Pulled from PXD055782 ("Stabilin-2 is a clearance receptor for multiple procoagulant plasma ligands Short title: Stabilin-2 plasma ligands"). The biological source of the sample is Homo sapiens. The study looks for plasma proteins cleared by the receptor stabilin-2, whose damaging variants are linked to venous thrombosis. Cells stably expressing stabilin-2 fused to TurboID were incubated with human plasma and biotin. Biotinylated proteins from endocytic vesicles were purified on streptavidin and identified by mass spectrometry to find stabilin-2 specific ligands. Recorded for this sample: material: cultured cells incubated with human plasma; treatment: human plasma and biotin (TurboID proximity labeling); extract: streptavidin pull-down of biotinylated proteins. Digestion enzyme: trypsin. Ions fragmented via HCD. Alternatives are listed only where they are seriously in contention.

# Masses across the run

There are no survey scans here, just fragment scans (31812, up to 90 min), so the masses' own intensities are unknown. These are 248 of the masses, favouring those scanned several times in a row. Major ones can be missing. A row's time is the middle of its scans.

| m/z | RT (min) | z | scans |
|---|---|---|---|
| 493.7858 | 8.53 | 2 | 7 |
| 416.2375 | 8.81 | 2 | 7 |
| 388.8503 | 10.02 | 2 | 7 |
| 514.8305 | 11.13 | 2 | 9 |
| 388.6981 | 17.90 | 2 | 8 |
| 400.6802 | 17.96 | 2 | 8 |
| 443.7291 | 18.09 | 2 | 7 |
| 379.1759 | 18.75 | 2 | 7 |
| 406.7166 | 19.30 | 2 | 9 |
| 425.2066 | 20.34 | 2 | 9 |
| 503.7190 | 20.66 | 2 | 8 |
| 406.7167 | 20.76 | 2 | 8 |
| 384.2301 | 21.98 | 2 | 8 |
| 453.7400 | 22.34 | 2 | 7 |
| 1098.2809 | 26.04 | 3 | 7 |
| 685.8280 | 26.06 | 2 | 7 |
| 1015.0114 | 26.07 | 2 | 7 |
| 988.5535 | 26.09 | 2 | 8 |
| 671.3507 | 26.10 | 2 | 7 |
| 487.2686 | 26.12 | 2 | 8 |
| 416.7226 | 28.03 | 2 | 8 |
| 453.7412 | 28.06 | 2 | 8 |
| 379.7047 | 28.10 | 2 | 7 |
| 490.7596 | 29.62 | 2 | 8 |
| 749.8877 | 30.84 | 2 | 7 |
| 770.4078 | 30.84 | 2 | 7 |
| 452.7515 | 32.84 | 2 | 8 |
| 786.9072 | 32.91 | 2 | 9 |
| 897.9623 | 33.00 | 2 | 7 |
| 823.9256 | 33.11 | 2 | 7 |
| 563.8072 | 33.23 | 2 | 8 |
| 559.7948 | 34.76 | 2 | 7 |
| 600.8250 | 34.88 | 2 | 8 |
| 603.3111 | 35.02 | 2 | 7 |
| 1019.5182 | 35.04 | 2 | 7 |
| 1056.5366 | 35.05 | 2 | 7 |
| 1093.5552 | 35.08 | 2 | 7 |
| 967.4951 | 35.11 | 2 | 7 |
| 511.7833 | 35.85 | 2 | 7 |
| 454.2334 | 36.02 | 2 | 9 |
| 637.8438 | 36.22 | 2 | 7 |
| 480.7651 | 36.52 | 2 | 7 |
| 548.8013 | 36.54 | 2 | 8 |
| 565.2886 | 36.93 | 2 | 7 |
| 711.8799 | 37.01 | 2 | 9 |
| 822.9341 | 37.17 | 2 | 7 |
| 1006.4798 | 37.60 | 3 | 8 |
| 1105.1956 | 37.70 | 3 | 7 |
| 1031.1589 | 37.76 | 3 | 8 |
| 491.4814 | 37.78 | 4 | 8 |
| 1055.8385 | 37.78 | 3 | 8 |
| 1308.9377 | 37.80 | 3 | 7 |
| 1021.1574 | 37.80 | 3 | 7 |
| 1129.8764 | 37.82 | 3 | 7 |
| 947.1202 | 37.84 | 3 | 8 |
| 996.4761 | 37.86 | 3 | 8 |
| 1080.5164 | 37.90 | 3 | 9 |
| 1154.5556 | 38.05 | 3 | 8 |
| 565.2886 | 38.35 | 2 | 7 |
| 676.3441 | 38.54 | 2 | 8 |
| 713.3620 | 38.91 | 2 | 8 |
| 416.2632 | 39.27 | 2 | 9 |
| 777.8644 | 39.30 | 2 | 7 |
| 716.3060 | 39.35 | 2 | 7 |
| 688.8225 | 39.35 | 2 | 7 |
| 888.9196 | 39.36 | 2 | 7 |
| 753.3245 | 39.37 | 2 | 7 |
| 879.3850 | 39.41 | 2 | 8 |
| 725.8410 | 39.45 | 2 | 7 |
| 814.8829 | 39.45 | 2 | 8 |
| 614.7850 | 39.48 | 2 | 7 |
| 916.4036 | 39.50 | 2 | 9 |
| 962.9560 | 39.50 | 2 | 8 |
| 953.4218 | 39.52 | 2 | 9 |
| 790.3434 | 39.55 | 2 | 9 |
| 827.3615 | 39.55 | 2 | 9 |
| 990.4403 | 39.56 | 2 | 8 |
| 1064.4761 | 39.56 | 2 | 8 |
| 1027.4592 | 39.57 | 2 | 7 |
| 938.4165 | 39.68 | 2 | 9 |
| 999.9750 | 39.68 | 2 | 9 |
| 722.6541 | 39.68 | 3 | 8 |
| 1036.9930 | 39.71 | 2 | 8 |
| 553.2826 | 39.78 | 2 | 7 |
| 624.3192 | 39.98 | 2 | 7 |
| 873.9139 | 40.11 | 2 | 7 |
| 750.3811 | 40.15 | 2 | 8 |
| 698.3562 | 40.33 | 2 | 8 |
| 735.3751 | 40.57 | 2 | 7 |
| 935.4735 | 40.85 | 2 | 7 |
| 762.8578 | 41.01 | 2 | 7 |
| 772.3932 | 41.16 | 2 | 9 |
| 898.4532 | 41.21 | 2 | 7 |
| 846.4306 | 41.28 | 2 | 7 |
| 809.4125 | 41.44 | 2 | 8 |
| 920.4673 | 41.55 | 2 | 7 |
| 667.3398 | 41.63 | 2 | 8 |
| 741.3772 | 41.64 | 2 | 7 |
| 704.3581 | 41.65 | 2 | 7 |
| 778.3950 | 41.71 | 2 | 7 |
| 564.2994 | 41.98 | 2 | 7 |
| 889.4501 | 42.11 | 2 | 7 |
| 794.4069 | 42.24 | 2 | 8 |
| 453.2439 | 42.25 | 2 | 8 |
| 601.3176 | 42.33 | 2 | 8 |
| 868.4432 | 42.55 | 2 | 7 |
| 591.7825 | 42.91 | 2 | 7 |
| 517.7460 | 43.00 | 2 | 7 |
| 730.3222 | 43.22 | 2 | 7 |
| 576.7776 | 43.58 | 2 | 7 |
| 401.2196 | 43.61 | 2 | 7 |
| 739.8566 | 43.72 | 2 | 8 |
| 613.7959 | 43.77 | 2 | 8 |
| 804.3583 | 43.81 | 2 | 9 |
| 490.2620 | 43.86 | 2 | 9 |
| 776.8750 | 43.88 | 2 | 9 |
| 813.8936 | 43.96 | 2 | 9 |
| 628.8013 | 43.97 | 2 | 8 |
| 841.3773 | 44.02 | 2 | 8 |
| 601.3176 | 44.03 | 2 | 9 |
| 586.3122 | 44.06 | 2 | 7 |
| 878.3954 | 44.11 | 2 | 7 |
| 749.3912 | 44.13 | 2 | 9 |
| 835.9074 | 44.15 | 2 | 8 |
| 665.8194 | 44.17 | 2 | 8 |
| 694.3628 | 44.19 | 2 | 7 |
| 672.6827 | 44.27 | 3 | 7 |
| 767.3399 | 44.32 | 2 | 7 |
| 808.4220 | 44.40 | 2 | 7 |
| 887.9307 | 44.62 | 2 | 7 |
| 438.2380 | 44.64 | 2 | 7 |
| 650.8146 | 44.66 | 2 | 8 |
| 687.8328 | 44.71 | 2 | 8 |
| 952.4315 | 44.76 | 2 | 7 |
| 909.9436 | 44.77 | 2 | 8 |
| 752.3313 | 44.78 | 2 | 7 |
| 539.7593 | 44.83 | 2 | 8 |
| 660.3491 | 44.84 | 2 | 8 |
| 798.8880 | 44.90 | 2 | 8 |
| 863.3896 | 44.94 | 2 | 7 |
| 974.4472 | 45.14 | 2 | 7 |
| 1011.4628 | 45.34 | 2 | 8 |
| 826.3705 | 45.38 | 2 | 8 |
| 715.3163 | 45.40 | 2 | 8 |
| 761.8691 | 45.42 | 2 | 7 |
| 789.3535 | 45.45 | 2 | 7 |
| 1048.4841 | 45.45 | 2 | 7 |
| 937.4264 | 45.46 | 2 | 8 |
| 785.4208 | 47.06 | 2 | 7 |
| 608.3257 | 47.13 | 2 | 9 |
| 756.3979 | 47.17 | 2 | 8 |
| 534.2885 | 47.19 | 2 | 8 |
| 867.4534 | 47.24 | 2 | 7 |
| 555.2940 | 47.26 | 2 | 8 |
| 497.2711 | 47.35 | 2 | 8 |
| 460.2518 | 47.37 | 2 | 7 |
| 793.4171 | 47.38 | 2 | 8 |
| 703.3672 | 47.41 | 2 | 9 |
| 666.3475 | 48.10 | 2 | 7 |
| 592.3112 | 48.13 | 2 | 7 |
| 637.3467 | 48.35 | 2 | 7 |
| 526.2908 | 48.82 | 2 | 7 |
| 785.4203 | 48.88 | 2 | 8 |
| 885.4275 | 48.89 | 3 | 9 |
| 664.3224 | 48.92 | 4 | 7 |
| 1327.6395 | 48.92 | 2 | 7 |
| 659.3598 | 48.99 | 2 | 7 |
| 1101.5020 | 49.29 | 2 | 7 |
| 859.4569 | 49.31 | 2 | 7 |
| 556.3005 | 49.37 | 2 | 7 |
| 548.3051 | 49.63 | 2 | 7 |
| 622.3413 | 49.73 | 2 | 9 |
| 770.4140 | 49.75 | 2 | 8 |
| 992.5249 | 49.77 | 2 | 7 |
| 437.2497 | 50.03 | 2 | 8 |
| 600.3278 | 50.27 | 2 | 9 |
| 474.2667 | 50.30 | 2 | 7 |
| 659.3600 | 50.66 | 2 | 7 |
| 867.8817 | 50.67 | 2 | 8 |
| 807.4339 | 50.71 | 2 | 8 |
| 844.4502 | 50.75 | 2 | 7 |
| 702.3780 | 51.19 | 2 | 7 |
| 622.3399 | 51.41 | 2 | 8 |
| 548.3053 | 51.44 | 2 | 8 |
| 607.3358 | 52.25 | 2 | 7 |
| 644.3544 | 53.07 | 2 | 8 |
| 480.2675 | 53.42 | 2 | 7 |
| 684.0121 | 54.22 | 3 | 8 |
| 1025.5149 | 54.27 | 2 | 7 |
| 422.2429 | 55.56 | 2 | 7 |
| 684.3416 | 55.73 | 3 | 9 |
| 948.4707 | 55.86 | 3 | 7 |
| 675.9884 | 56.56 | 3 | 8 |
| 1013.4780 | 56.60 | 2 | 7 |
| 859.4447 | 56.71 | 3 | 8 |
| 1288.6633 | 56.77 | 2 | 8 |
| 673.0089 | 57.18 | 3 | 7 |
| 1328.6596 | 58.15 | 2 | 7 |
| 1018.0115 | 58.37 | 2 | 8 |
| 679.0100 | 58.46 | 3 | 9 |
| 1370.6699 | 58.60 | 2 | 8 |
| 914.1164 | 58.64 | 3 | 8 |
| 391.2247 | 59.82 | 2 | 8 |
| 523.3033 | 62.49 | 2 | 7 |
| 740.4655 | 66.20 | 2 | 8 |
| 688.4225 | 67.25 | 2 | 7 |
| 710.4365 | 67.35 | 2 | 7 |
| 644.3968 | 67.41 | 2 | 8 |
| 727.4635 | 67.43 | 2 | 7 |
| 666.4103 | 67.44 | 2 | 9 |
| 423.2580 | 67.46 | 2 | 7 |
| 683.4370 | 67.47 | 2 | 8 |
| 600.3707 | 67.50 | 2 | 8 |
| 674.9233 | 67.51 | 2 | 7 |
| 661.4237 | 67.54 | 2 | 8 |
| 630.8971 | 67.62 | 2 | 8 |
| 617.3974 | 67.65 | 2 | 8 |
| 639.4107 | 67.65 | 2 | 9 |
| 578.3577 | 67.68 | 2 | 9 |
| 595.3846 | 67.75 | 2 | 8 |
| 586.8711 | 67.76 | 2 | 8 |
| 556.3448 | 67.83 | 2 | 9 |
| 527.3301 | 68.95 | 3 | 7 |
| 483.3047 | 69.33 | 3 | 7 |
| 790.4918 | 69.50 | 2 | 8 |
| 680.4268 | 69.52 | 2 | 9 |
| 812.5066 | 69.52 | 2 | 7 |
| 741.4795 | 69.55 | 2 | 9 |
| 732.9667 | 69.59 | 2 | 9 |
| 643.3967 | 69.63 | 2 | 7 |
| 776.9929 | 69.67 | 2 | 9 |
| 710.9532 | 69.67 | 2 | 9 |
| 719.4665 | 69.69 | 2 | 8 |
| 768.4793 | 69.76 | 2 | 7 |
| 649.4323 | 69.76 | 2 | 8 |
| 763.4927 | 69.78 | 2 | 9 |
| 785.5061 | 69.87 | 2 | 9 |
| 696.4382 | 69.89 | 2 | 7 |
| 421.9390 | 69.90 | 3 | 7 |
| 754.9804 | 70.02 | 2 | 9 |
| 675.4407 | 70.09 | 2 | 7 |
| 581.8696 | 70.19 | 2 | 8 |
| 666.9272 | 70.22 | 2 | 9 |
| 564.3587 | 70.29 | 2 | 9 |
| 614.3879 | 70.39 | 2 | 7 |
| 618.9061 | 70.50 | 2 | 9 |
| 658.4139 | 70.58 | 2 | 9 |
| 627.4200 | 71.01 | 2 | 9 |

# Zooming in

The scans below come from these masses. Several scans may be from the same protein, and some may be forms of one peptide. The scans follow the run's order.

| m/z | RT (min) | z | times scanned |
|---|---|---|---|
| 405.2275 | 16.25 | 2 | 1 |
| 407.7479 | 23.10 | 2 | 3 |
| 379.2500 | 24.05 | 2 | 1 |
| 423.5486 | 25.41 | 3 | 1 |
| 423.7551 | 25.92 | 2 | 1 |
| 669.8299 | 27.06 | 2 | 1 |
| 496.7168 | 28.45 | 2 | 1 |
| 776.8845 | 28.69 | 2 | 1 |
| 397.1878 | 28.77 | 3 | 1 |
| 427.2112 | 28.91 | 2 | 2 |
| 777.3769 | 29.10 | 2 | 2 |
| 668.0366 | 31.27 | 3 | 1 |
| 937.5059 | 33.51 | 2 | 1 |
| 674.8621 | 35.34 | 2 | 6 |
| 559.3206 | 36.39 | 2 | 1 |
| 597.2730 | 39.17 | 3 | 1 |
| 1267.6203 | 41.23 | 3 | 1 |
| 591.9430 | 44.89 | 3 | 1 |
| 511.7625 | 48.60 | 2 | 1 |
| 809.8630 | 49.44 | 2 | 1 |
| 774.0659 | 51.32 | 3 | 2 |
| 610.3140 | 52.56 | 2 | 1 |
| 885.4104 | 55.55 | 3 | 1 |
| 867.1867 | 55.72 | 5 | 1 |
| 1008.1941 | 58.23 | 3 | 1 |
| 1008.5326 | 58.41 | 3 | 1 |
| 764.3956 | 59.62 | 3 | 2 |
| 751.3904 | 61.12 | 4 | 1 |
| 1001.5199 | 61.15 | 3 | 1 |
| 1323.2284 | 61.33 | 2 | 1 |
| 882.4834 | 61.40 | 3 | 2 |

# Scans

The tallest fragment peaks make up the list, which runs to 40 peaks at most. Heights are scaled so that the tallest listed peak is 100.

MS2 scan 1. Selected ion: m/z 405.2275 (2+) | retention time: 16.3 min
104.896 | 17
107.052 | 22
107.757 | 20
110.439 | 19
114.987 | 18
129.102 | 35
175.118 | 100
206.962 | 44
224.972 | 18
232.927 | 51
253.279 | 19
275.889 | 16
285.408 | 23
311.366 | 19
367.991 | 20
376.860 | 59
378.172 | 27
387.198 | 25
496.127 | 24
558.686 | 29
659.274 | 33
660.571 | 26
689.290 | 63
Matches: unknown

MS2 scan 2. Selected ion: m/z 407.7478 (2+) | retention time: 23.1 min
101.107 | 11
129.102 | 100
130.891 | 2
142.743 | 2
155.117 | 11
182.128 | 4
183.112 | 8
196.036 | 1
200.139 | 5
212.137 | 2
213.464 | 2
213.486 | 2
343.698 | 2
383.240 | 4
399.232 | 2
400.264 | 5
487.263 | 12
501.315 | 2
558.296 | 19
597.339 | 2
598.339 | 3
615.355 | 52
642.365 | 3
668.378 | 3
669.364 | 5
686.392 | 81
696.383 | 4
Matches: {"KAGGTPRK": 0.99}
Source protein: Histone H1.2 (H1-2, P16403)
Fragment matches:
| m/z | ion |
|---|---|
| 101.107 | a1 |
| 129.102 | y1-H2O |
| 182.128 | b2-H2O |
| 183.112 | b2-NH3 |
| 200.139 | b2 |
| 343.698 | y7^2 |
| 383.240 | y3-NH3 |
| 399.232 | precursor-NH3^2 |
| 400.264 | y3 |
| 501.315 | y4 |
| 597.339 | y6-H2O |
| 615.355 | y6 |
| 668.378 | b7 |
| 669.364 | y7-NH3 |
| 686.392 | y7 |

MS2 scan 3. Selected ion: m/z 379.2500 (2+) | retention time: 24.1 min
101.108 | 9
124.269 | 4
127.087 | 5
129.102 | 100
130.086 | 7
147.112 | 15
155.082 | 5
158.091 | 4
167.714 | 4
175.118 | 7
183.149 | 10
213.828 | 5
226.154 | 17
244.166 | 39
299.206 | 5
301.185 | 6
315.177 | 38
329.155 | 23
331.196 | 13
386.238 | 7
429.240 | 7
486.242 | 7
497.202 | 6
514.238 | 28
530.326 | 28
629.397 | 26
Matches: {"KVAKSPK": 0.99}
Source protein: Histone H1.2 (H1-2, P16403) (or a close relative)
Fragment matches:
| m/z | ion |
|---|---|
| 101.108 | a1 |
| 129.102 | y1-H2O |
| 130.086 | y1-NH3 |
| 147.112 | y1 |
| 226.154 | y2-H2O |
| 244.166 | y2 |
| 299.206 | b3 |
| 331.196 | y3 |
| 386.238 | int VAKS |
| 530.326 | y5 |
| 629.397 | y6 |

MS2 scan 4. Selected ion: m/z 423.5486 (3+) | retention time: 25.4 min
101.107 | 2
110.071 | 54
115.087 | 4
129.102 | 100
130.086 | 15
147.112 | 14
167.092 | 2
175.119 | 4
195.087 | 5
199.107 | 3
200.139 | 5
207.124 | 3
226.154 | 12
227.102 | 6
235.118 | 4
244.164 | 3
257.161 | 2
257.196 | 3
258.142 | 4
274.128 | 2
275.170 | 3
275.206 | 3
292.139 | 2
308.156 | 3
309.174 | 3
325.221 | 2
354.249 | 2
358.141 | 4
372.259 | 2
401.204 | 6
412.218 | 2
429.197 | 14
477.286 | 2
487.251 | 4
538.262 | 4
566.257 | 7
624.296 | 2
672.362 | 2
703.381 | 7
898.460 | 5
Matches: {"HGPHHPEMAKK": 0.99}
Source protein: GPI ethanolamine phosphate transferase 3, catalytic subunit (PIGO, Q8TEQ8)
Fragment matches:
| m/z | ion |
|---|---|
| 101.107 | K immonium |
| 110.071 | H immonium |
| 129.102 | y1-H2O |
| 130.086 | y1-NH3 |
| 147.112 | y1 |
| 167.092 | a2 |
| 195.087 | b2 |
| 257.196 | y2-H2O |
| 274.128 | b3-H2O |
| 275.206 | y2 |
| 292.139 | b3 |
| 358.141 | int PEM |
| 401.204 | a4 |
| 429.197 | b4 |
| 477.286 | y4 |
| 538.262 | a5 |
| 566.257 | b5 |
| 703.381 | y6 |

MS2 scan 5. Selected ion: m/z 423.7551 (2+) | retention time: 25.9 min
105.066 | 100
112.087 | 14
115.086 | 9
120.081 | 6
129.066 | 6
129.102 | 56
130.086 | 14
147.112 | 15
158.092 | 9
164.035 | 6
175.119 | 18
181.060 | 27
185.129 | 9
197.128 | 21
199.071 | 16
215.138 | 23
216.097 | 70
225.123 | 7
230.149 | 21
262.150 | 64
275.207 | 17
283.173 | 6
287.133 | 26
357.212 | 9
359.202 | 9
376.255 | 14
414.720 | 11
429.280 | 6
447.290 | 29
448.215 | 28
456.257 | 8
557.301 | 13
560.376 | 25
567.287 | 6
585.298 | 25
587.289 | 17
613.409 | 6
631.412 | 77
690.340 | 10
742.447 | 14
Matches: {"SQAIATKK": 0.99}
Source protein: Apolipoprotein B-100 (APOB, P04114)
Fragment matches:
| m/z | ion |
|---|---|
| 129.102 | y1-H2O |
| 130.086 | y1-NH3 |
| 147.112 | y1 |
| 199.071 | b2-NH3 |
| 216.097 | b2 |
| 275.207 | y2 |
| 287.133 | b3 |
| 357.212 | int AIAT |
| 376.255 | y3 |
| 429.280 | y4-H2O |
| 447.290 | y4 |
| 560.376 | y5 |
| 613.409 | y6-H2O |
| 631.412 | y6 |
| 742.447 | y7-NH3 |

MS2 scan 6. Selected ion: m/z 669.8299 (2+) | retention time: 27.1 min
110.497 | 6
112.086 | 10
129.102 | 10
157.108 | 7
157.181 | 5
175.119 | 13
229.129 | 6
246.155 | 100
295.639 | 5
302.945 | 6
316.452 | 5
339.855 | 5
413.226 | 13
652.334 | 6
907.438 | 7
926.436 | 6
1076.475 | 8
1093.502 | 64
Matches: {"RQQPPGNEADAR": 0.90}
Source protein: GPI ethanolamine phosphate transferase 3, catalytic subunit (PIGO, Q8TEQ8)
Fragment matches:
| m/z | ion |
|---|---|
| 112.086 | R-NH3 immonium |
| 157.108 | y1-H2O |
| 175.119 | y1 |
| 229.129 | y2-NH3 |
| 246.155 | y2 |
| 413.226 | b3 |
| 907.438 | b8 |
| 926.436 | y9 |
| 1076.475 | b10-NH3 |
| 1093.502 | b10 |

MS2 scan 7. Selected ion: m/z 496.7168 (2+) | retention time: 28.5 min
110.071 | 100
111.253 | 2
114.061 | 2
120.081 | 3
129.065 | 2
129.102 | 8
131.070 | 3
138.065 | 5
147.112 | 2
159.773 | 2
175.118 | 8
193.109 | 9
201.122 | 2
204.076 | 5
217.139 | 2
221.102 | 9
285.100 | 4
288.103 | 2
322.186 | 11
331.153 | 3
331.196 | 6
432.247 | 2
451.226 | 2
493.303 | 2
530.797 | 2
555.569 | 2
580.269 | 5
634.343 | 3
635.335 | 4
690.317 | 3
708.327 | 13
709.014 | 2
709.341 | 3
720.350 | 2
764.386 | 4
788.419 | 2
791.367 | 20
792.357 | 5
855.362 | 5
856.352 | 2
Matches: {"HM(+15.99)QEEFR": 0.99}
Source protein: GPI ethanolamine phosphate transferase 3, catalytic subunit (PIGO, Q8TEQ8)
Fragment matches:
| m/z | ion |
|---|---|
| 110.071 | H immonium |
| 120.081 | F immonium |
| 175.118 | y1 |
| 221.102 | b2-CH4SO |
| 285.100 | b2 |
| 322.186 | y2 |
| 451.226 | y3 |
| 580.269 | y4 |
| 690.317 | y5-H2O |
| 708.327 | y5 |
| 791.367 | y6-CH4SO |
| 855.362 | y6 |

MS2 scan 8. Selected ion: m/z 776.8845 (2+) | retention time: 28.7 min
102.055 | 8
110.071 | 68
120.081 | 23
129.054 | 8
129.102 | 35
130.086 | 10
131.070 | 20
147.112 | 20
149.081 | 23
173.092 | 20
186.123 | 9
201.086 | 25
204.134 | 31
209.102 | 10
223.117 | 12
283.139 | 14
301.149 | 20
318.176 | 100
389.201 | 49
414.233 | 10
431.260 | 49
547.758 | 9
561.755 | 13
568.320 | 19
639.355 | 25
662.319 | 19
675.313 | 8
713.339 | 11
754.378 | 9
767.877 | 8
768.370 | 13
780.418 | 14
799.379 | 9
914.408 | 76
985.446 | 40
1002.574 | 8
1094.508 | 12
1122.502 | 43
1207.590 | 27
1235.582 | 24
Matches: {"AEFTGRHDAHLNGK": 0.98}
Source protein: Apolipoprotein B-100 (APOB, P04114)
Fragment matches:
| m/z | ion |
|---|---|
| 102.055 | E immonium |
| 110.071 | H immonium |
| 120.081 | F immonium |
| 129.102 | y1-H2O |
| 130.086 | y1-NH3 |
| 147.112 | y1 |
| 173.092 | a2 |
| 186.123 | y2-H2O |
| 201.086 | b2 |
| 204.134 | y2 |
| 209.102 | int AH |
| 301.149 | y3-NH3 |
| 318.176 | y3 |
| 414.233 | y4-NH3 |
| 431.260 | y4 |
| 561.755 | b10^2 |
| 568.320 | y5 |
| 639.355 | y6 |
| 662.319 | b6 |
| 675.313 | b12^2 |
| 754.378 | y7 |
| 767.877 | precursor-H2O^2 |
| 768.370 | precursor-NH3^2 |
| 799.379 | b7 |
| 914.408 | b8 |
| 985.446 | b9 |
| 1094.508 | a10 |
| 1122.502 | b10 |
| 1207.590 | a11 |
| 1235.582 | b11 |

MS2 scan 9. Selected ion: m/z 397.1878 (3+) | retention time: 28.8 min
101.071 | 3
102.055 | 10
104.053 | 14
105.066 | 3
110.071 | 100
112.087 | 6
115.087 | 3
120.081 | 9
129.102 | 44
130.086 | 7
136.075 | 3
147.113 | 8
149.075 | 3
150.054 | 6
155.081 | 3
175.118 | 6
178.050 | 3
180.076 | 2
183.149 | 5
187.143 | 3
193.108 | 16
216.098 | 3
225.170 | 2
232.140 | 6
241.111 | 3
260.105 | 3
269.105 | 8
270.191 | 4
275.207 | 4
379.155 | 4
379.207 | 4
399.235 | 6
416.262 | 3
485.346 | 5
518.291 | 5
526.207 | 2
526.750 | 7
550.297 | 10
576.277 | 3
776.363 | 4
Matches: {"HMQEEFRGR": 0.99}
Source protein: GPI ethanolamine phosphate transferase 3, catalytic subunit (PIGO, Q8TEQ8)
Fragment matches:
| m/z | ion |
|---|---|
| 101.071 | Q immonium |
| 102.055 | E immonium |
| 104.053 | M immonium |
| 110.071 | H immonium |
| 112.087 | R-NH3 immonium |
| 120.081 | F immonium |
| 175.118 | y1 |
| 232.140 | y2 |
| 241.111 | a2 |
| 260.105 | int MQ |
| 269.105 | b2 |
| 379.155 | b3-H2O |
| 526.207 | b4 |
| 526.750 | y8^2 |
| 776.363 | y6-NH3 |

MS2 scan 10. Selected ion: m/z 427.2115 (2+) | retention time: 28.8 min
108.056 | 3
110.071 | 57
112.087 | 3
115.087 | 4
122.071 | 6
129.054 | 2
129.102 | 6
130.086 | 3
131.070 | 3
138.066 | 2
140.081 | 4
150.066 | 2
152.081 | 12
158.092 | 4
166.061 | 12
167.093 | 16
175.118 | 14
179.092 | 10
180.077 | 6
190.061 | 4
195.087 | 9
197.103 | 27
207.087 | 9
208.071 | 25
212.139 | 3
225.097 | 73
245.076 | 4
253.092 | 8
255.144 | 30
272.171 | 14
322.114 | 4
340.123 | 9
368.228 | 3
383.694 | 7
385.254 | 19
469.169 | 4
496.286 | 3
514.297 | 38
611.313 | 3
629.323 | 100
Matches: {"SHDELPR": 0.99}
Source protein: Apolipoprotein B-100 (APOB, P04114)
Fragment matches:
| m/z | ion |
|---|---|
| 110.071 | H immonium |
| 112.087 | R-NH3 immonium |
| 158.092 | y1-NH3 |
| 175.118 | y1 |
| 197.103 | a2 |
| 207.087 | b2-H2O |
| 225.097 | b2 |
| 245.076 | int DE |
| 253.092 | int HD |
| 255.144 | y2-NH3 |
| 272.171 | y2 |
| 322.114 | b3-H2O |
| 340.123 | b3 |
| 368.228 | y3-NH3 |
| 383.694 | y6^2 |
| 385.254 | y3 |
| 469.169 | b4 |
| 496.286 | y4-H2O |
| 514.297 | y4 |
| 611.313 | y5-H2O |
| 629.323 | y5 |

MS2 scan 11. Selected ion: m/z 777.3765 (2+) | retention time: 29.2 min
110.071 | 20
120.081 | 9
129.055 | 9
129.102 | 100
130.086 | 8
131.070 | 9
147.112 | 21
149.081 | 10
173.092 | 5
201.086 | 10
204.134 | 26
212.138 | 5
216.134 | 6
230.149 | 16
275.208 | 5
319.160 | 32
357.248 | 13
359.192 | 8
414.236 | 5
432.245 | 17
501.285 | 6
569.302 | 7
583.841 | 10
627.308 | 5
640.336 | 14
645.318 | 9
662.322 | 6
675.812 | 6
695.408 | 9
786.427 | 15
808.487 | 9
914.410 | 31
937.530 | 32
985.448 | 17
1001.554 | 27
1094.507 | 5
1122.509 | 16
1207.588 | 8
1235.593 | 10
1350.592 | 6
Relative to scan 8, the neutral mass is about 0.98 Da heavier. Shared peaks include scan 8's b2, b6, b8, b9, b10, b11, y1 and y2. Shifted by that mass, divided by the ion's charge: that scan's b12^2 to 675.812, y3 to 319.160, y4 to 432.245, y5 to 569.302, y6 to 640.336.
Matches: {"AEFTGRHDAHLN(+0.98)GK": 0.99}
Source protein: Apolipoprotein B-100 (APOB, P04114)
Fragment matches:
| m/z | ion |
|---|---|
| 110.071 | H immonium |
| 120.081 | F immonium |
| 129.102 | y1-H2O |
| 130.086 | y1-NH3 |
| 147.112 | y1 |
| 173.092 | a2 |
| 201.086 | b2 |
| 204.134 | y2 |
| 319.160 | y3 |
| 414.236 | y4-H2O |
| 432.245 | y4 |
| 569.302 | y5 |
| 640.336 | y6 |
| 662.322 | b6 |
| 675.812 | b12^2 |
| 914.410 | b8 |
| 985.448 | b9 |
| 1094.507 | a10 |
| 1122.509 | b10 |
| 1207.588 | a11 |
| 1235.593 | b11 |

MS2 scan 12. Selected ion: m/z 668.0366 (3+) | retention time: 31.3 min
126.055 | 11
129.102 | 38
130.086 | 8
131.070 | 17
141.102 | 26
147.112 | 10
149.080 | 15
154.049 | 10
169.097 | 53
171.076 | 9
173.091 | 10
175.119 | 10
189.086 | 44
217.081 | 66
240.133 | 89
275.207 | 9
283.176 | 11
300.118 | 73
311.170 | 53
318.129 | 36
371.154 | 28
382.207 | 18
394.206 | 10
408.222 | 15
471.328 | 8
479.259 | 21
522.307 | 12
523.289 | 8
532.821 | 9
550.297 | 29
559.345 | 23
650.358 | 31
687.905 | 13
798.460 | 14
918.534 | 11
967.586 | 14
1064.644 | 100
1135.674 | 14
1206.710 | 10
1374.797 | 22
Matches: {"SETAPAAPAAAPPAEKAPVKK": 0.99}
Source protein: Histone H1.2 (H1-2, P16403)
Fragment matches:
| m/z | ion |
|---|---|
| 129.102 | y1-H2O |
| 130.086 | y1-NH3 |
| 141.102 | int AP-CO |
| 147.112 | y1 |
| 169.097 | int AP |
| 173.091 | int TA |
| 189.086 | a2 |
| 217.081 | b2 |
| 240.133 | int APA |
| 275.207 | y2 |
| 300.118 | b3-H2O |
| 311.170 | int APAA |
| 318.129 | b3 |
| 371.154 | b4-H2O |
| 408.222 | int PAAPA |
| 471.328 | y4 |
| 479.259 | int PAAPAA |
| 532.821 | y10^2 |
| 559.345 | y11-H2O^2 |
| 687.905 | y14^2 |
| 798.460 | y17-H2O^2 |
| 967.586 | y9 |
| 1064.644 | y10 |
| 1135.674 | y11 |
| 1206.710 | y12 |
| 1374.797 | y14 |

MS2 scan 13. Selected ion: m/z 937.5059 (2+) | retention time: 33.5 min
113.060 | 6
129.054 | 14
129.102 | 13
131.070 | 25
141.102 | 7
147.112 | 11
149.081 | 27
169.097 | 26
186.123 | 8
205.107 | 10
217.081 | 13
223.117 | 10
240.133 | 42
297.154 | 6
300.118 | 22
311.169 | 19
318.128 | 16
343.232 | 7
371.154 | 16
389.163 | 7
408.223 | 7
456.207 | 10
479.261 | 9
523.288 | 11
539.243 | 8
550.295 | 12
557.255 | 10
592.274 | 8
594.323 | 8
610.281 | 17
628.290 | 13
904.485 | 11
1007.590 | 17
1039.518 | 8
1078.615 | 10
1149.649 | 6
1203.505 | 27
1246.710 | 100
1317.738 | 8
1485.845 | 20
Compared with scan 12, this peptide measures about 128.09 Da lighter. Shared peaks include that scan's b2, b3 and y1. Shifted by that mass: scan 12's y4 to 343.232 (y3 here), y11 to 1007.590 (y10 here), y12 to 1078.615 (y11 here), y14 to 1246.710 (y13 here).
Matches: {"SETAPAAPAAAPPAEKAPVK": 0.99}
Source protein: Histone H1.2 (H1-2, P16403)
Fragment matches:
| m/z | ion |
|---|---|
| 129.102 | y1-H2O |
| 141.102 | int AP-CO |
| 147.112 | y1 |
| 169.097 | int AP |
| 217.081 | b2 |
| 240.133 | int APA |
| 300.118 | b3-H2O |
| 311.169 | int APAA |
| 318.128 | b3 |
| 343.232 | y3 |
| 371.154 | b4-H2O |
| 389.163 | b4 |
| 408.223 | int PAAPA |
| 479.261 | int PAAPAA |
| 523.288 | int PPAEK |
| 539.243 | b6-H2O |
| 557.255 | b6 |
| 594.323 | int PPAEKA |
| 610.281 | b7-H2O |
| 628.290 | b7 |
| 1007.590 | y10 |
| 1078.615 | y11 |
| 1149.649 | y12 |
| 1246.710 | y13 |
| 1317.738 | y14 |
| 1485.845 | y16 |

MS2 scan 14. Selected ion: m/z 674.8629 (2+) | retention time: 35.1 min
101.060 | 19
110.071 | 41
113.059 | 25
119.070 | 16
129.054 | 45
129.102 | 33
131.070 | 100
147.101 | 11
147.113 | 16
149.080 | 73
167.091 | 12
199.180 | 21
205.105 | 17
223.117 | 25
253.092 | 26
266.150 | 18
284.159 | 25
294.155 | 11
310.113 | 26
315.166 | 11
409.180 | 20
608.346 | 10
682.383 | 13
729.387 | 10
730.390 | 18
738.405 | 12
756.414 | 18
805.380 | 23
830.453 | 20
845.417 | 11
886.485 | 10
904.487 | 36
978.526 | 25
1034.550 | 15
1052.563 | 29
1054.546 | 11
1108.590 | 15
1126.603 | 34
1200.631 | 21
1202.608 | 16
Matches: unidentified

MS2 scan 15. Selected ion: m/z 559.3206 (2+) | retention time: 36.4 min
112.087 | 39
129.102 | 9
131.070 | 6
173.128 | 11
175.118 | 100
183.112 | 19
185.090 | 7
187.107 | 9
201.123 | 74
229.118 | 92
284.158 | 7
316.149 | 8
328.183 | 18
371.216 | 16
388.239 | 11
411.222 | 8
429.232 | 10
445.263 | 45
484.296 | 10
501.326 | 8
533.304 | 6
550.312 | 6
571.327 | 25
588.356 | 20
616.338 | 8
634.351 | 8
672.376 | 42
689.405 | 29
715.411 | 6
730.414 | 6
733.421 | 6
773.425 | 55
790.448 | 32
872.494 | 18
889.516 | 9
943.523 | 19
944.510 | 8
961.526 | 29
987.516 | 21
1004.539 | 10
Matches: {"LDVTTSIGRR": 0.99}
Source protein: Apolipoprotein B-100 (APOB, P04114)
Fragment matches:
| m/z | ion |
|---|---|
| 112.087 | R-NH3 immonium |
| 175.118 | y1 |
| 201.123 | a2 |
| 229.118 | b2 |
| 316.149 | int DVT |
| 328.183 | b3 |
| 371.216 | y3-NH3 |
| 388.239 | y3 |
| 411.222 | b4-H2O |
| 429.232 | b4 |
| 445.263 | y8^2 |
| 484.296 | y4-NH3 |
| 501.326 | y4 |
| 550.312 | precursor-H2O^2 |
| 571.327 | y5-NH3 |
| 588.356 | y5 |
| 672.376 | y6-NH3 |
| 689.405 | y6 |
| 773.425 | y7-NH3 |
| 790.448 | y7 |
| 872.494 | y8-NH3 |
| 889.516 | y8 |
| 943.523 | b9 |
| 987.516 | y9-NH3 |
| 1004.539 | y9 |

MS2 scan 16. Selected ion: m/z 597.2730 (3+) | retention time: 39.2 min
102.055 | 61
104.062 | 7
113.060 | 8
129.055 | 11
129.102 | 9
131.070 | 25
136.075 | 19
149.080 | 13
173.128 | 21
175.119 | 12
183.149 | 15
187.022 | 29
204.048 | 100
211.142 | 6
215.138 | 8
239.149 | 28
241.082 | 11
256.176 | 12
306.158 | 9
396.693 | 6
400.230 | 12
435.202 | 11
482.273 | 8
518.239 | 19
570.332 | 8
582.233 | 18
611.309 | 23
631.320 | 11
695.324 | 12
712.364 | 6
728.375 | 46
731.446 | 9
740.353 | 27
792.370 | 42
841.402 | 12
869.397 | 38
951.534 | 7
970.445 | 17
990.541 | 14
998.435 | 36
Matches: {"VRPEEEEEPLM(+15.99)EMR": 0.70, "VRPEEEEEPLMEM(+15.99)R": 0.25}
The site of the modification is ambiguous.
Source protein: GPI ethanolamine phosphate transferase 3, catalytic subunit (PIGO, Q8TEQ8)
Fragment matches under the best match:
| m/z | ion |
|---|---|
| 102.055 | E immonium |
| 175.119 | y1 |
| 239.149 | b2-NH3 |
| 256.176 | b2 |
| 306.158 | y2 |
| 396.693 | y6^2 |
| 435.202 | y3 |
| 482.273 | b4 |
| 518.239 | y4-CH4SO |
| 582.233 | y4 |
| 611.309 | b5 |
| 631.320 | y5-CH4SO |
| 695.324 | y5 |
| 712.364 | a6 |
| 728.375 | y6-CH4SO |
| 740.353 | b6 |
| 792.370 | y6 |
| 841.402 | a7 |
| 869.397 | b7 |
| 970.445 | a8 |
| 998.435 | b8 |

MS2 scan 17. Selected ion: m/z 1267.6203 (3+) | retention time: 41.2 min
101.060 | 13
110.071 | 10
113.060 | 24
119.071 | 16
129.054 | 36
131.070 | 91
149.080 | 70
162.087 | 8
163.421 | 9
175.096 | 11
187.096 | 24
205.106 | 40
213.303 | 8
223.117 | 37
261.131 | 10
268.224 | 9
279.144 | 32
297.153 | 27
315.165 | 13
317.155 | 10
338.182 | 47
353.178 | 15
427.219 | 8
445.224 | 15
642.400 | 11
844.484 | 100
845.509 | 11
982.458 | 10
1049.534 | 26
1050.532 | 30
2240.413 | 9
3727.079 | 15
Matches: unknown

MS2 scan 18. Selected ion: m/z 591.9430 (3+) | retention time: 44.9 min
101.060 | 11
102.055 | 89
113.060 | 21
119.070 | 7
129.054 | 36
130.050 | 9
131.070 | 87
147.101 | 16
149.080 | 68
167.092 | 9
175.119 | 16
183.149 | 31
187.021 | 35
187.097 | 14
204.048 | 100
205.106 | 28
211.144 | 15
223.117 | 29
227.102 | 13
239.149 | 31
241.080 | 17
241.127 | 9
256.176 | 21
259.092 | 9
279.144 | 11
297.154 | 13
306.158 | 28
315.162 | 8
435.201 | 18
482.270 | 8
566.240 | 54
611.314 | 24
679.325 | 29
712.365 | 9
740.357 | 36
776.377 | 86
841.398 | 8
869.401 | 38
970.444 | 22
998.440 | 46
Matches: {"VRPEEEEEPLMEMR": 0.99}
Source protein: GPI ethanolamine phosphate transferase 3, catalytic subunit (PIGO, Q8TEQ8)
Fragment matches:
| m/z | ion |
|---|---|
| 102.055 | E immonium |
| 175.119 | y1 |
| 239.149 | b2-NH3 |
| 256.176 | b2 |
| 297.154 | b5-H2O^2 |
| 306.158 | y2 |
| 435.201 | y3 |
| 482.270 | b4 |
| 566.240 | y4 |
| 611.314 | b5 |
| 679.325 | y5 |
| 712.365 | a6 |
| 740.357 | b6 |
| 776.377 | y6 |
| 841.398 | a7 |
| 869.401 | b7 |
| 970.444 | a8 |
| 998.440 | b8 |

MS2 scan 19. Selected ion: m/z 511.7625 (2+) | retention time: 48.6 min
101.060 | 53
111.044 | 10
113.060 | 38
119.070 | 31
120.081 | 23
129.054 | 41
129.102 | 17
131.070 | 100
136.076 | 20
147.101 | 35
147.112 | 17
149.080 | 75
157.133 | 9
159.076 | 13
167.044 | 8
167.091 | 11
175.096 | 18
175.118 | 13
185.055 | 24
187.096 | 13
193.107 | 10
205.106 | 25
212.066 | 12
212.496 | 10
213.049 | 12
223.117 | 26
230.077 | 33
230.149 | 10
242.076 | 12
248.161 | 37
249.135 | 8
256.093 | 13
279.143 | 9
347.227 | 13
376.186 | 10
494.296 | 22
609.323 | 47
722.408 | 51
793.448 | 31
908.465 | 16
Matches: {"NN(+0.98)ALDFVTK": 0.80, "N(+0.98)NALDFVTK": 0.20}
The site of the modification is ambiguous.
Source protein: Apolipoprotein B-100 (APOB, P04114)
Fragment matches under the best match:
| m/z | ion |
|---|---|
| 120.081 | F immonium |
| 129.102 | y1-H2O |
| 147.112 | y1 |
| 212.066 | b2-H2O |
| 213.049 | b2-NH3 |
| 230.077 | b2 |
| 230.149 | y2-H2O |
| 248.161 | y2 |
| 347.227 | y3 |
| 376.186 | int LDF |
| 494.296 | y4 |
| 609.323 | y5 |
| 722.408 | y6 |
| 793.448 | y7 |
| 908.465 | y8 |

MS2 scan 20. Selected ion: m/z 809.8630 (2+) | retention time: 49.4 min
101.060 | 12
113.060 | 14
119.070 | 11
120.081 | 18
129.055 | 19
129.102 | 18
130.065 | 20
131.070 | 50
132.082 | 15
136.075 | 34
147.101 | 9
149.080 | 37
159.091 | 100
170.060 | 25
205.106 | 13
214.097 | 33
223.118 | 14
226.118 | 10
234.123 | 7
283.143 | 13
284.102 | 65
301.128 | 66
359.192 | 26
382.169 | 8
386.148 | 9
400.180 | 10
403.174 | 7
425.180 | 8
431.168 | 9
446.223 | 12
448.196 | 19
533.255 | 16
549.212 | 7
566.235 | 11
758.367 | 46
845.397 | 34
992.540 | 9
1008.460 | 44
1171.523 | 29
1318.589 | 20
Matches: {"WNFYYSPQSSPDK": 0.99}
Source protein: Apolipoprotein B-100 (APOB, P04114)
Fragment matches:
| m/z | ion |
|---|---|
| 120.081 | F immonium |
| 129.102 | y1-H2O |
| 136.075 | Y immonium |
| 159.091 | W immonium |
| 226.118 | int PQ |
| 284.102 | b2-NH3 |
| 301.128 | b2 |
| 359.192 | y3 |
| 400.180 | int SPQS |
| 425.180 | int NFY |
| 431.168 | b3-NH3 |
| 446.223 | y4 |
| 448.196 | b3 |
| 533.255 | y5 |
| 758.367 | y7 |
| 845.397 | y8 |
| 1008.460 | y9 |
| 1171.523 | y10 |
| 1318.589 | y11 |

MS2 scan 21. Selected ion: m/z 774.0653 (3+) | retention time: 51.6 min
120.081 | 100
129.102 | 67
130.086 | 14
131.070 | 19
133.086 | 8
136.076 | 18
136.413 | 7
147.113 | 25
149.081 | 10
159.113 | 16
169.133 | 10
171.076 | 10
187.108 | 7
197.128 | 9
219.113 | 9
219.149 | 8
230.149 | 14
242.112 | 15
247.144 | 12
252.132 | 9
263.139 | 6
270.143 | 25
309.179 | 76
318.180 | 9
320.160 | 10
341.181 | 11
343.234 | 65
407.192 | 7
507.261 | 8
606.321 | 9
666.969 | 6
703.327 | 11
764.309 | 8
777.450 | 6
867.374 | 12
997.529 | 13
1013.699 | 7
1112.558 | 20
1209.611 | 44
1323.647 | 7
Matches: {"VSTAFVYTKNPN(+0.98)GYSFSIPVK": 0.90}
Source protein: Apolipoprotein B-100 (APOB, P04114)
Fragment matches:
| m/z | ion |
|---|---|
| 120.081 | F immonium |
| 129.102 | y1-H2O |
| 130.086 | y1-NH3 |
| 136.076 | Y immonium |
| 147.113 | y1 |
| 159.113 | a2 |
| 169.133 | int PV-CO |
| 187.108 | b2 |
| 197.128 | int PV |
| 219.113 | int AF |
| 219.149 | int FV-CO |
| 230.149 | int TK |
| 247.144 | int FV |
| 263.139 | int VY |
| 270.143 | b3-H2O |
| 318.180 | int AFV |
| 320.160 | int TAF |
| 341.181 | b4-H2O |
| 343.234 | y3 |
| 407.192 | int STAF |
| 777.450 | y7 |
| 997.529 | b9 |
| 1112.558 | y10 |
| 1209.611 | y11 |
| 1323.647 | b12 |

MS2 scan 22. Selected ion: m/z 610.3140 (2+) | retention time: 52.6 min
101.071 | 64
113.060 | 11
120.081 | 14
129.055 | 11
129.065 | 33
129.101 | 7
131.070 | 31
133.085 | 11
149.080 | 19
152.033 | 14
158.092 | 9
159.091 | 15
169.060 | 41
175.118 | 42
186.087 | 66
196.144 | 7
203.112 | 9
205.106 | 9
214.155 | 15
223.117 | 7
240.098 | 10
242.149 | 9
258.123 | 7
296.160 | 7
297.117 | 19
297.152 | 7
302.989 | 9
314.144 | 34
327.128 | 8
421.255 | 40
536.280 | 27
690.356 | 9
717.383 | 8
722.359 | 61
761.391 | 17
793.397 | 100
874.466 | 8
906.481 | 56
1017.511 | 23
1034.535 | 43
Matches: {"GQQLAWDFVR": 0.99}
Source protein: Endoplasmic reticulum aminopeptidase 2 (ERAP2, Q6P179)
Fragment matches:
| m/z | ion |
|---|---|
| 101.071 | Q immonium |
| 120.081 | F immonium |
| 158.092 | a2 |
| 159.091 | W immonium |
| 169.060 | b2-NH3 |
| 175.118 | y1 |
| 186.087 | b2 |
| 214.155 | int QL-CO |
| 242.149 | int QL |
| 258.123 | int AW |
| 297.117 | b3-NH3 |
| 314.144 | b3 |
| 421.255 | y3 |
| 536.280 | y4 |
| 722.359 | y5 |
| 793.397 | y6 |
| 906.481 | y7 |
| 1017.511 | y8-NH3 |
| 1034.535 | y8 |

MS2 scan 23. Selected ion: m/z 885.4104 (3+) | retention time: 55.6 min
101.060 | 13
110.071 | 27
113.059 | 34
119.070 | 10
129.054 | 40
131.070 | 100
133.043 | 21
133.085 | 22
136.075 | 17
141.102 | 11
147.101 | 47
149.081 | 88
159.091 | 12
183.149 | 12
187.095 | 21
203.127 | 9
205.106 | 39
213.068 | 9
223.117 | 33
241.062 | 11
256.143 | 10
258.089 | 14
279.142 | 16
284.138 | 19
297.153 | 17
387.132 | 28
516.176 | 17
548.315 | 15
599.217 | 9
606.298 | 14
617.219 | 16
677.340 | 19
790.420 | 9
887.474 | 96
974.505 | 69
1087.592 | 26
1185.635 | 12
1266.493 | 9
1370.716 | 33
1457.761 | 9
Matches: {"C(+57.02)PEETPVC(+57.02)HSSPWLSPLASMVGGR": 0.99}
Source protein: GPI ethanolamine phosphate transferase 3, catalytic subunit (PIGO, Q8TEQ8)
Fragment matches:
| m/z | ion |
|---|---|
| 110.071 | H immonium |
| 133.043 | a1 |
| 159.091 | W immonium |
| 256.143 | int PW-CO |
| 258.089 | b2 |
| 284.138 | int PW |
| 387.132 | b3 |
| 516.176 | b4 |
| 599.217 | b5-H2O |
| 606.298 | y6 |
| 617.219 | b5 |
| 677.340 | y7 |
| 790.420 | y8 |
| 887.474 | y9 |
| 974.505 | y10 |
| 1087.592 | y11 |
| 1266.493 | b11-H2O |
| 1370.716 | y13 |
| 1457.761 | y14 |

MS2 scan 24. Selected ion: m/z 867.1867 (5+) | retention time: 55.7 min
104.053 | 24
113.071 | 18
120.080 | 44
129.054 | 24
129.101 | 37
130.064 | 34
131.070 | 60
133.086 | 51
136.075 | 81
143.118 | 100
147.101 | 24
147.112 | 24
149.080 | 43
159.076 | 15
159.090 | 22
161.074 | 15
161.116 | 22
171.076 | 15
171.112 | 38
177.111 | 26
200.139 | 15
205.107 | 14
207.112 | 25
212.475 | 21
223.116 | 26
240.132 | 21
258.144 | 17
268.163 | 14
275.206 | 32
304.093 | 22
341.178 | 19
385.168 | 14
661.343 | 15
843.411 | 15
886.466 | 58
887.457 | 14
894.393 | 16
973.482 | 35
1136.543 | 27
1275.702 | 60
Matches: {"GISTSAASPAVGTVGMDMDEDDDFSKWNFYYSPQSSPDKK at M+1": 0.55, "GISTSAASPAVGTVGMDMDEDDDFSKWN(+0.98)FYYSPQSSPDKK": 0.05}
Either deamidation, or the instrument picked a heavier isotope.
Source protein: Apolipoprotein B-100 (APOB, P04114), if the peptide is right
Fragment matches under the best match:
| m/z | ion |
|---|---|
| 104.053 | M immonium |
| 120.080 | F immonium |
| 129.101 | y1-H2O |
| 136.075 | Y immonium |
| 143.118 | a2 |
| 147.112 | y1 |
| 159.076 | int SA |
| 159.090 | W immonium |
| 171.112 | b2 |
| 240.132 | b3-H2O |
| 258.144 | b3 |
| 268.163 | int PAV |
| 275.206 | y2 |
| 304.093 | int GMD |
| 341.178 | b4-H2O |
| 661.343 | y6 |
| 843.411 | b10 |
| 886.466 | y8 |
| 973.482 | y9 |
| 1136.543 | y10 |

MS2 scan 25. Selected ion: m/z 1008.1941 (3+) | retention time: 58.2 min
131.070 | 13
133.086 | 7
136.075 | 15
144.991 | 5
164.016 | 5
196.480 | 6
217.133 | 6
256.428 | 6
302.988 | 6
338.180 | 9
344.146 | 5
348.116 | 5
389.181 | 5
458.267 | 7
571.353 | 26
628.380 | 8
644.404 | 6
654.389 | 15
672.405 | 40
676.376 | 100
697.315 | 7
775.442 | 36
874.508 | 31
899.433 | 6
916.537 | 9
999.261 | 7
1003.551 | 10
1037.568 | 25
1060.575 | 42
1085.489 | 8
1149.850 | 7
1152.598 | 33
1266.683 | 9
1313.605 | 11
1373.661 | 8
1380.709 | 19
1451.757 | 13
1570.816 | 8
Matches: {"TRTVLTPFSGPPTSQADLDYVVPQIYR at M+1": 0.99}
Source protein: GPI ethanolamine phosphate transferase 3, catalytic subunit (PIGO, Q8TEQ8)
Fragment matches:
| m/z | ion |
|---|---|
| 136.075 | Y immonium |
| 338.180 | y2 |
| 344.146 | int DLD |
| 389.181 | int PFSG |
| 458.267 | b4 |
| 571.353 | b5 |
| 644.404 | a6 |
| 654.389 | b6-H2O |
| 672.405 | b6 |
| 676.376 | y5 |
| 775.442 | y6 |
| 874.508 | y7 |
| 1003.551 | b9 |
| 1037.568 | y8 |
| 1060.575 | b10 |
| 1152.598 | y9 |
| 1380.709 | y11 |
| 1451.757 | y12 |
| 1570.816 | b15 |

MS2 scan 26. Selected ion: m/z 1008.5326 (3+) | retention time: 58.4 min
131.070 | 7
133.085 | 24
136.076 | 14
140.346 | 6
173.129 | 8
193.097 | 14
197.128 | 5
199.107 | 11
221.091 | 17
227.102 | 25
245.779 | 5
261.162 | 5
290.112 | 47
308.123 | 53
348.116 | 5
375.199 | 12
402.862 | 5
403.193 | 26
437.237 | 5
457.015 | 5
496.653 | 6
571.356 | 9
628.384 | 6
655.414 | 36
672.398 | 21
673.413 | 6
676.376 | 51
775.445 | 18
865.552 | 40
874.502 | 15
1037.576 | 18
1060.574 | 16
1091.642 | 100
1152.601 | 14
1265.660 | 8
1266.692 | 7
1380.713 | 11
Matches: {"TRTVLTPFSGPPTSQADLDYVVPQIYR at M+2": 0.90}
Source protein: GPI ethanolamine phosphate transferase 3, catalytic subunit (PIGO, Q8TEQ8)
Fragment matches:
| m/z | ion |
|---|---|
| 136.076 | Y immonium |
| 571.356 | b5 |
| 672.398 | b6 |
| 676.376 | y5 |
| 775.445 | y6 |
| 1037.576 | y8 |
| 1060.574 | b10 |
| 1152.601 | y9 |
| 1380.713 | y11 |

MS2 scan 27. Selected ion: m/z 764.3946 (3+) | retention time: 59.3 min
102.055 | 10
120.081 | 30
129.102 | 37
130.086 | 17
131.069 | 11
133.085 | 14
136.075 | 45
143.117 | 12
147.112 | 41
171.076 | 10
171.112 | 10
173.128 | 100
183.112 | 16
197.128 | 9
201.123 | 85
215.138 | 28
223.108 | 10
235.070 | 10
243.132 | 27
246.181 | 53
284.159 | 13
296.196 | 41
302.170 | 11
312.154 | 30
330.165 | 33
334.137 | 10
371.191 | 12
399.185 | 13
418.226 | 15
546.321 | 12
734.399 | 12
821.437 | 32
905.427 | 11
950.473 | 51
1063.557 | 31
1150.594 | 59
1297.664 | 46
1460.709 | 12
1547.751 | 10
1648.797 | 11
Matches: {"LSLESLTSYFSIESSTKGDVK": 0.99}
Source protein: Apolipoprotein B-100 (APOB, P04114)
Fragment matches:
| m/z | ion |
|---|---|
| 102.055 | E immonium |
| 120.081 | F immonium |
| 129.102 | y1-H2O |
| 130.086 | y1-NH3 |
| 136.075 | Y immonium |
| 147.112 | y1 |
| 173.128 | a2 |
| 183.112 | b2-H2O |
| 197.128 | int LT-H2O |
| 201.123 | b2 |
| 215.138 | int LT |
| 243.132 | int LE |
| 246.181 | y2 |
| 284.159 | int SLT-H2O |
| 296.196 | b3-H2O |
| 302.170 | int SLT |
| 312.154 | int SLE-H2O |
| 330.165 | int SLE |
| 418.226 | y4 |
| 546.321 | y5 |
| 734.399 | y7 |
| 821.437 | y8 |
| 950.473 | y9 |
| 1063.557 | y10 |
| 1150.594 | y11 |
| 1297.664 | y12 |
| 1460.709 | y13 |
| 1547.751 | y14 |
| 1648.797 | y15 |

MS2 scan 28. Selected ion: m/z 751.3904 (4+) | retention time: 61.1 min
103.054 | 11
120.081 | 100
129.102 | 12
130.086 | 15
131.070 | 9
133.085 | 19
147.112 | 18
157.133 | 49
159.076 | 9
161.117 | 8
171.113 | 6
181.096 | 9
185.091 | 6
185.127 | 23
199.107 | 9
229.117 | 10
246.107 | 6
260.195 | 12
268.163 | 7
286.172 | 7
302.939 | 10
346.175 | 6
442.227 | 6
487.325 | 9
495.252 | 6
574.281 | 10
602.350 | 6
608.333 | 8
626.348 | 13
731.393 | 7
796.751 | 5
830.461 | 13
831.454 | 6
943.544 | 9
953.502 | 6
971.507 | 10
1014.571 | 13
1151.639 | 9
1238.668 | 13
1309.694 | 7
Matches: {"ALTTGSLPTFIDAGSNFASHAIVEDNLIK": 0.90}
Source protein: GPI ethanolamine phosphate transferase 3, catalytic subunit (PIGO, Q8TEQ8)
Fragment matches:
| m/z | ion |
|---|---|
| 120.081 | F immonium |
| 129.102 | y1-H2O |
| 130.086 | y1-NH3 |
| 147.112 | y1 |
| 157.133 | a2 |
| 159.076 | int TG |
| 171.113 | int PT-CO |
| 181.096 | int PT-H2O |
| 185.127 | b2 |
| 199.107 | int PT |
| 229.117 | int ID |
| 246.107 | int TGS |
| 260.195 | y2 |
| 268.163 | b3-H2O |
| 286.172 | b3 |
| 346.175 | int PTF |
| 487.325 | y4 |
| 602.350 | y5 |
| 626.348 | b7-H2O |
| 731.393 | y6 |
| 830.461 | y7 |
| 943.544 | y8 |
| 971.507 | b10-H2O |
| 1014.571 | y9 |
| 1151.639 | y10 |
| 1238.668 | y11 |
| 1309.694 | y12 |

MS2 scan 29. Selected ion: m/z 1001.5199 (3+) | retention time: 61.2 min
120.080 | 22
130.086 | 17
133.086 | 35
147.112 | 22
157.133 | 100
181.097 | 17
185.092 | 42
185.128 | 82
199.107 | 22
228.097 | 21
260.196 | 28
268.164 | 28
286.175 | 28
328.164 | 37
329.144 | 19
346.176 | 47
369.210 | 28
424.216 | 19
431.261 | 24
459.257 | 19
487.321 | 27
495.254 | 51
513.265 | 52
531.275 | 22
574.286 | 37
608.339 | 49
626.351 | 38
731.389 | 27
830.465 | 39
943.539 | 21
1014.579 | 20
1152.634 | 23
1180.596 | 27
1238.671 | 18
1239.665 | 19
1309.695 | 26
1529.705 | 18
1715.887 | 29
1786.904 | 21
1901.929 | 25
Same neutral mass as scan 28, at another charge and at about the same time. Recurring here: scan 28's y2, y4, y6, y7, y8, y9, y11 and y12.
Matches: {"ALTTGSLPTFIDAGSNFASHAIVEDNLIK": 0.90}
Source protein: GPI ethanolamine phosphate transferase 3, catalytic subunit (PIGO, Q8TEQ8)
Fragment matches:
| m/z | ion |
|---|---|
| 120.080 | F immonium |
| 130.086 | y1-NH3 |
| 147.112 | y1 |
| 157.133 | a2 |
| 181.097 | int PT-H2O |
| 185.128 | b2 |
| 199.107 | int PT |
| 260.196 | y2 |
| 268.164 | b3-H2O |
| 286.175 | b3 |
| 328.164 | int PTF-H2O |
| 346.176 | int PTF |
| 369.210 | b4-H2O |
| 459.257 | int LPTF |
| 487.321 | y4 |
| 513.265 | b6-H2O |
| 531.275 | b6 |
| 574.286 | int PTFID |
| 626.351 | b7-H2O |
| 731.389 | y6 |
| 830.465 | y7 |
| 943.539 | y8 |
| 1014.579 | y9 |
| 1238.671 | y11 |
| 1239.665 | y11 iso1 |
| 1309.695 | y12 |

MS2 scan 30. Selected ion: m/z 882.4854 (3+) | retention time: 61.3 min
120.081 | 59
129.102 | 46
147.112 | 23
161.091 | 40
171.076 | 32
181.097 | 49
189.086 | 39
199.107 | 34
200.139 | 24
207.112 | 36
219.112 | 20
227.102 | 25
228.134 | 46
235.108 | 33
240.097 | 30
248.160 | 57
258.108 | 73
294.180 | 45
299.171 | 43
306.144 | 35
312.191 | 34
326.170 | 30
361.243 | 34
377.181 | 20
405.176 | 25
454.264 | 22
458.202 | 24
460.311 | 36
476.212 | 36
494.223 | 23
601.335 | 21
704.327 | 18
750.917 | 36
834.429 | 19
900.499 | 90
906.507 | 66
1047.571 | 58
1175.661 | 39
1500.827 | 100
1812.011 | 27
Matches: {"TSSFALNLPTLPEVKFPEVDVLTK": 0.90}
Source protein: Apolipoprotein B-100 (APOB, P04114)
Fragment matches:
| m/z | ion |
|---|---|
| 120.081 | F immonium |
| 129.102 | y1-H2O |
| 147.112 | y1 |
| 161.091 | a2 |
| 171.076 | b2-H2O |
| 181.097 | int PT-H2O |
| 189.086 | b2 |
| 199.107 | int PT |
| 200.139 | int LN-CO |
| 207.112 | int SF-CO |
| 219.112 | int FA |
| 227.102 | int PE |
| 228.134 | int LN |
| 235.108 | int SF |
| 248.160 | y2 |
| 258.108 | b3-H2O |
| 294.180 | int LPT-H2O |
| 299.171 | int ALN |
| 306.144 | int SFA |
| 312.191 | int LPT |
| 326.170 | int PEV |
| 361.243 | y3 |
| 405.176 | b4-H2O |
| 454.264 | int PEVK |
| 460.311 | y4 |
| 476.212 | b5-H2O |
| 494.223 | b5 |
| 601.335 | int PEVKF |
| 704.327 | b7-NH3 |
| 750.917 | y13^2 |
| 834.429 | b8 |
| 900.499 | y8 |
| 906.507 | y16^2 |
| 1047.571 | y9 |
| 1175.661 | y10 |
| 1500.827 | y13 |
| 1812.011 | y16 |

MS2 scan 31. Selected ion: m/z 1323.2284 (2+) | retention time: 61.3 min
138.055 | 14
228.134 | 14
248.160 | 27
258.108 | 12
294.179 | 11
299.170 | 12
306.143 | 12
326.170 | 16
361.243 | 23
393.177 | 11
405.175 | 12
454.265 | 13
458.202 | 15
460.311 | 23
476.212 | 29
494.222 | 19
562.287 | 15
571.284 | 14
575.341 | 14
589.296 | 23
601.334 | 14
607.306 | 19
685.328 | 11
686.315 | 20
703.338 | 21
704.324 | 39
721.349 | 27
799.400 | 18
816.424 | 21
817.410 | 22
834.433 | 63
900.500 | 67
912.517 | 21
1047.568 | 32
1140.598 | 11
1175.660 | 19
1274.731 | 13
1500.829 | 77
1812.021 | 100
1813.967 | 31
The same neutral mass as scan 30, in a different charge state and at about the same time. The peaks in common include scan 30's y2, y3, y4, y8, y9, y10, y13 and y16.
Matches: {"TSSFALNLPTLPEVKFPEVDVLTK": 0.99}
Source protein: Apolipoprotein B-100 (APOB, P04114)
Fragment matches:
| m/z | ion |
|---|---|
| 228.134 | int LN |
| 248.160 | y2 |
| 258.108 | b3-H2O |
| 299.170 | int ALN |
| 306.143 | int SFA |
| 326.170 | int PEV |
| 361.243 | y3 |
| 393.177 | int SSFA |
| 405.175 | b4-H2O |
| 454.265 | int PEVK |
| 460.311 | y4 |
| 476.212 | b5-H2O |
| 494.222 | b5 |
| 575.341 | y5 |
| 589.296 | b6-H2O |
| 601.334 | int PEVKF |
| 607.306 | b6 |
| 703.338 | b7-H2O |
| 704.324 | b7-NH3 |
| 721.349 | b7 |
| 816.424 | b8-H2O |
| 817.410 | b8-NH3 |
| 834.433 | b8 |
| 900.500 | y8 |
| 1047.568 | y9 |
| 1175.660 | y10 |
| 1274.731 | y11 |
| 1500.829 | y13 |
| 1812.021 | y16 |

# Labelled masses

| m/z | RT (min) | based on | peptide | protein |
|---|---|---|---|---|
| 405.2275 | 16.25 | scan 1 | unknown | - |
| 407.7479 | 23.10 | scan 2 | KAGGTPRK | H1-2 |
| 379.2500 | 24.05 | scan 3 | KVAKSPK | H1-2 (or a close relative) |
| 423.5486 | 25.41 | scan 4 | HGPHHPEMAKK | PIGO |
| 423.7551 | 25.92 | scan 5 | SQAIATKK | APOB |
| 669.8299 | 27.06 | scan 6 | RQQPPGNEADAR | PIGO |
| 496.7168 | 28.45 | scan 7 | HM(+15.99)QEEFR | PIGO |
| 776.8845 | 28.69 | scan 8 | AEFTGRHDAHLNGK | APOB |
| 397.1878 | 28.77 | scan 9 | HMQEEFRGR | PIGO |
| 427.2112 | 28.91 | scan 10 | SHDELPR | APOB |
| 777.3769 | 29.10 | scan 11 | AEFTGRHDAHLN(+0.98)GK | APOB |
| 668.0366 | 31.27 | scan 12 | SETAPAAPAAAPPAEKAPVKK | H1-2 |
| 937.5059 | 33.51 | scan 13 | SETAPAAPAAAPPAEKAPVK | H1-2 |
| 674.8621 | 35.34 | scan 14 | unknown | - |
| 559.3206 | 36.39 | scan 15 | LDVTTSIGRR | APOB |
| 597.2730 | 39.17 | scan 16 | VRPEEEEEPLM(+15.99)EMR (site uncertain) | PIGO |
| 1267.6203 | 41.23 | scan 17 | unknown | - |
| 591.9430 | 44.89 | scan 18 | VRPEEEEEPLMEMR | PIGO |
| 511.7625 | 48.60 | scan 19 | NN(+0.98)ALDFVTK (site uncertain) | APOB |
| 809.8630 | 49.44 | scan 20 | WNFYYSPQSSPDK | APOB |
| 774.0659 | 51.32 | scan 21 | VSTAFVYTKNPN(+0.98)GYSFSIPVK | APOB |
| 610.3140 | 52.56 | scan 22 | GQQLAWDFVR | ERAP2 |
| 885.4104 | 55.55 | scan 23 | C(+57.02)PEETPVC(+57.02)HSSPWLSPLASMVGGR | PIGO |
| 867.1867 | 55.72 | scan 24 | GISTSAASPAVGTVGMDMDEDDDFSKWNFYYSPQSSPDKK at M+1 (uncertain) | APOB, if the peptide is right |
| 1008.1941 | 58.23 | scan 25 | TRTVLTPFSGPPTSQADLDYVVPQIYR at M+1 | PIGO |
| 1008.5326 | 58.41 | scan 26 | TRTVLTPFSGPPTSQADLDYVVPQIYR at M+2 | PIGO |
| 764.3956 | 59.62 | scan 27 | LSLESLTSYFSIESSTKGDVK | APOB |
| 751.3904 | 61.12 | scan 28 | ALTTGSLPTFIDAGSNFASHAIVEDNLIK | PIGO |
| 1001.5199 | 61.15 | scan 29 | ALTTGSLPTFIDAGSNFASHAIVEDNLIK | PIGO |
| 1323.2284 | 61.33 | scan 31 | TSSFALNLPTLPEVKFPEVDVLTK | APOB |
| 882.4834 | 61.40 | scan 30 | TSSFALNLPTLPEVKFPEVDVLTK | APOB |

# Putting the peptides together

- Scans 2, 3, 12 and 13: 4 peptides of Histone H1.2 (H1-2, P16403). These scans cover residues 2-22, 27-34 and 169-175 of its 213 residues. 1 of the peptides could also come from a close relative.
- Scans 4, 6, 7, 9, 16, 18, 23, 25, 26, 28 and 29: 8 peptides of GPI ethanolamine phosphate transferase 3, catalytic subunit (PIGO, Q8TEQ8). These scans cover residues 137-165, 241-251, 641-664, 776-811 and 972-997 of its 1089 residues.
- Scans 5, 8, 10, 11, 15, 19, 20, 21, 27, 30 and 31: 9 peptides of Apolipoprotein B-100 (APOB, P04114). These scans cover residues 3015-3028, 3213-3221, 3238-3244, 3481-3501, 3690-3699, 3704-3724, 3776-3799, 4022-4034 and 4479-4486 of its 4563 residues. Scan 24 may belong here too.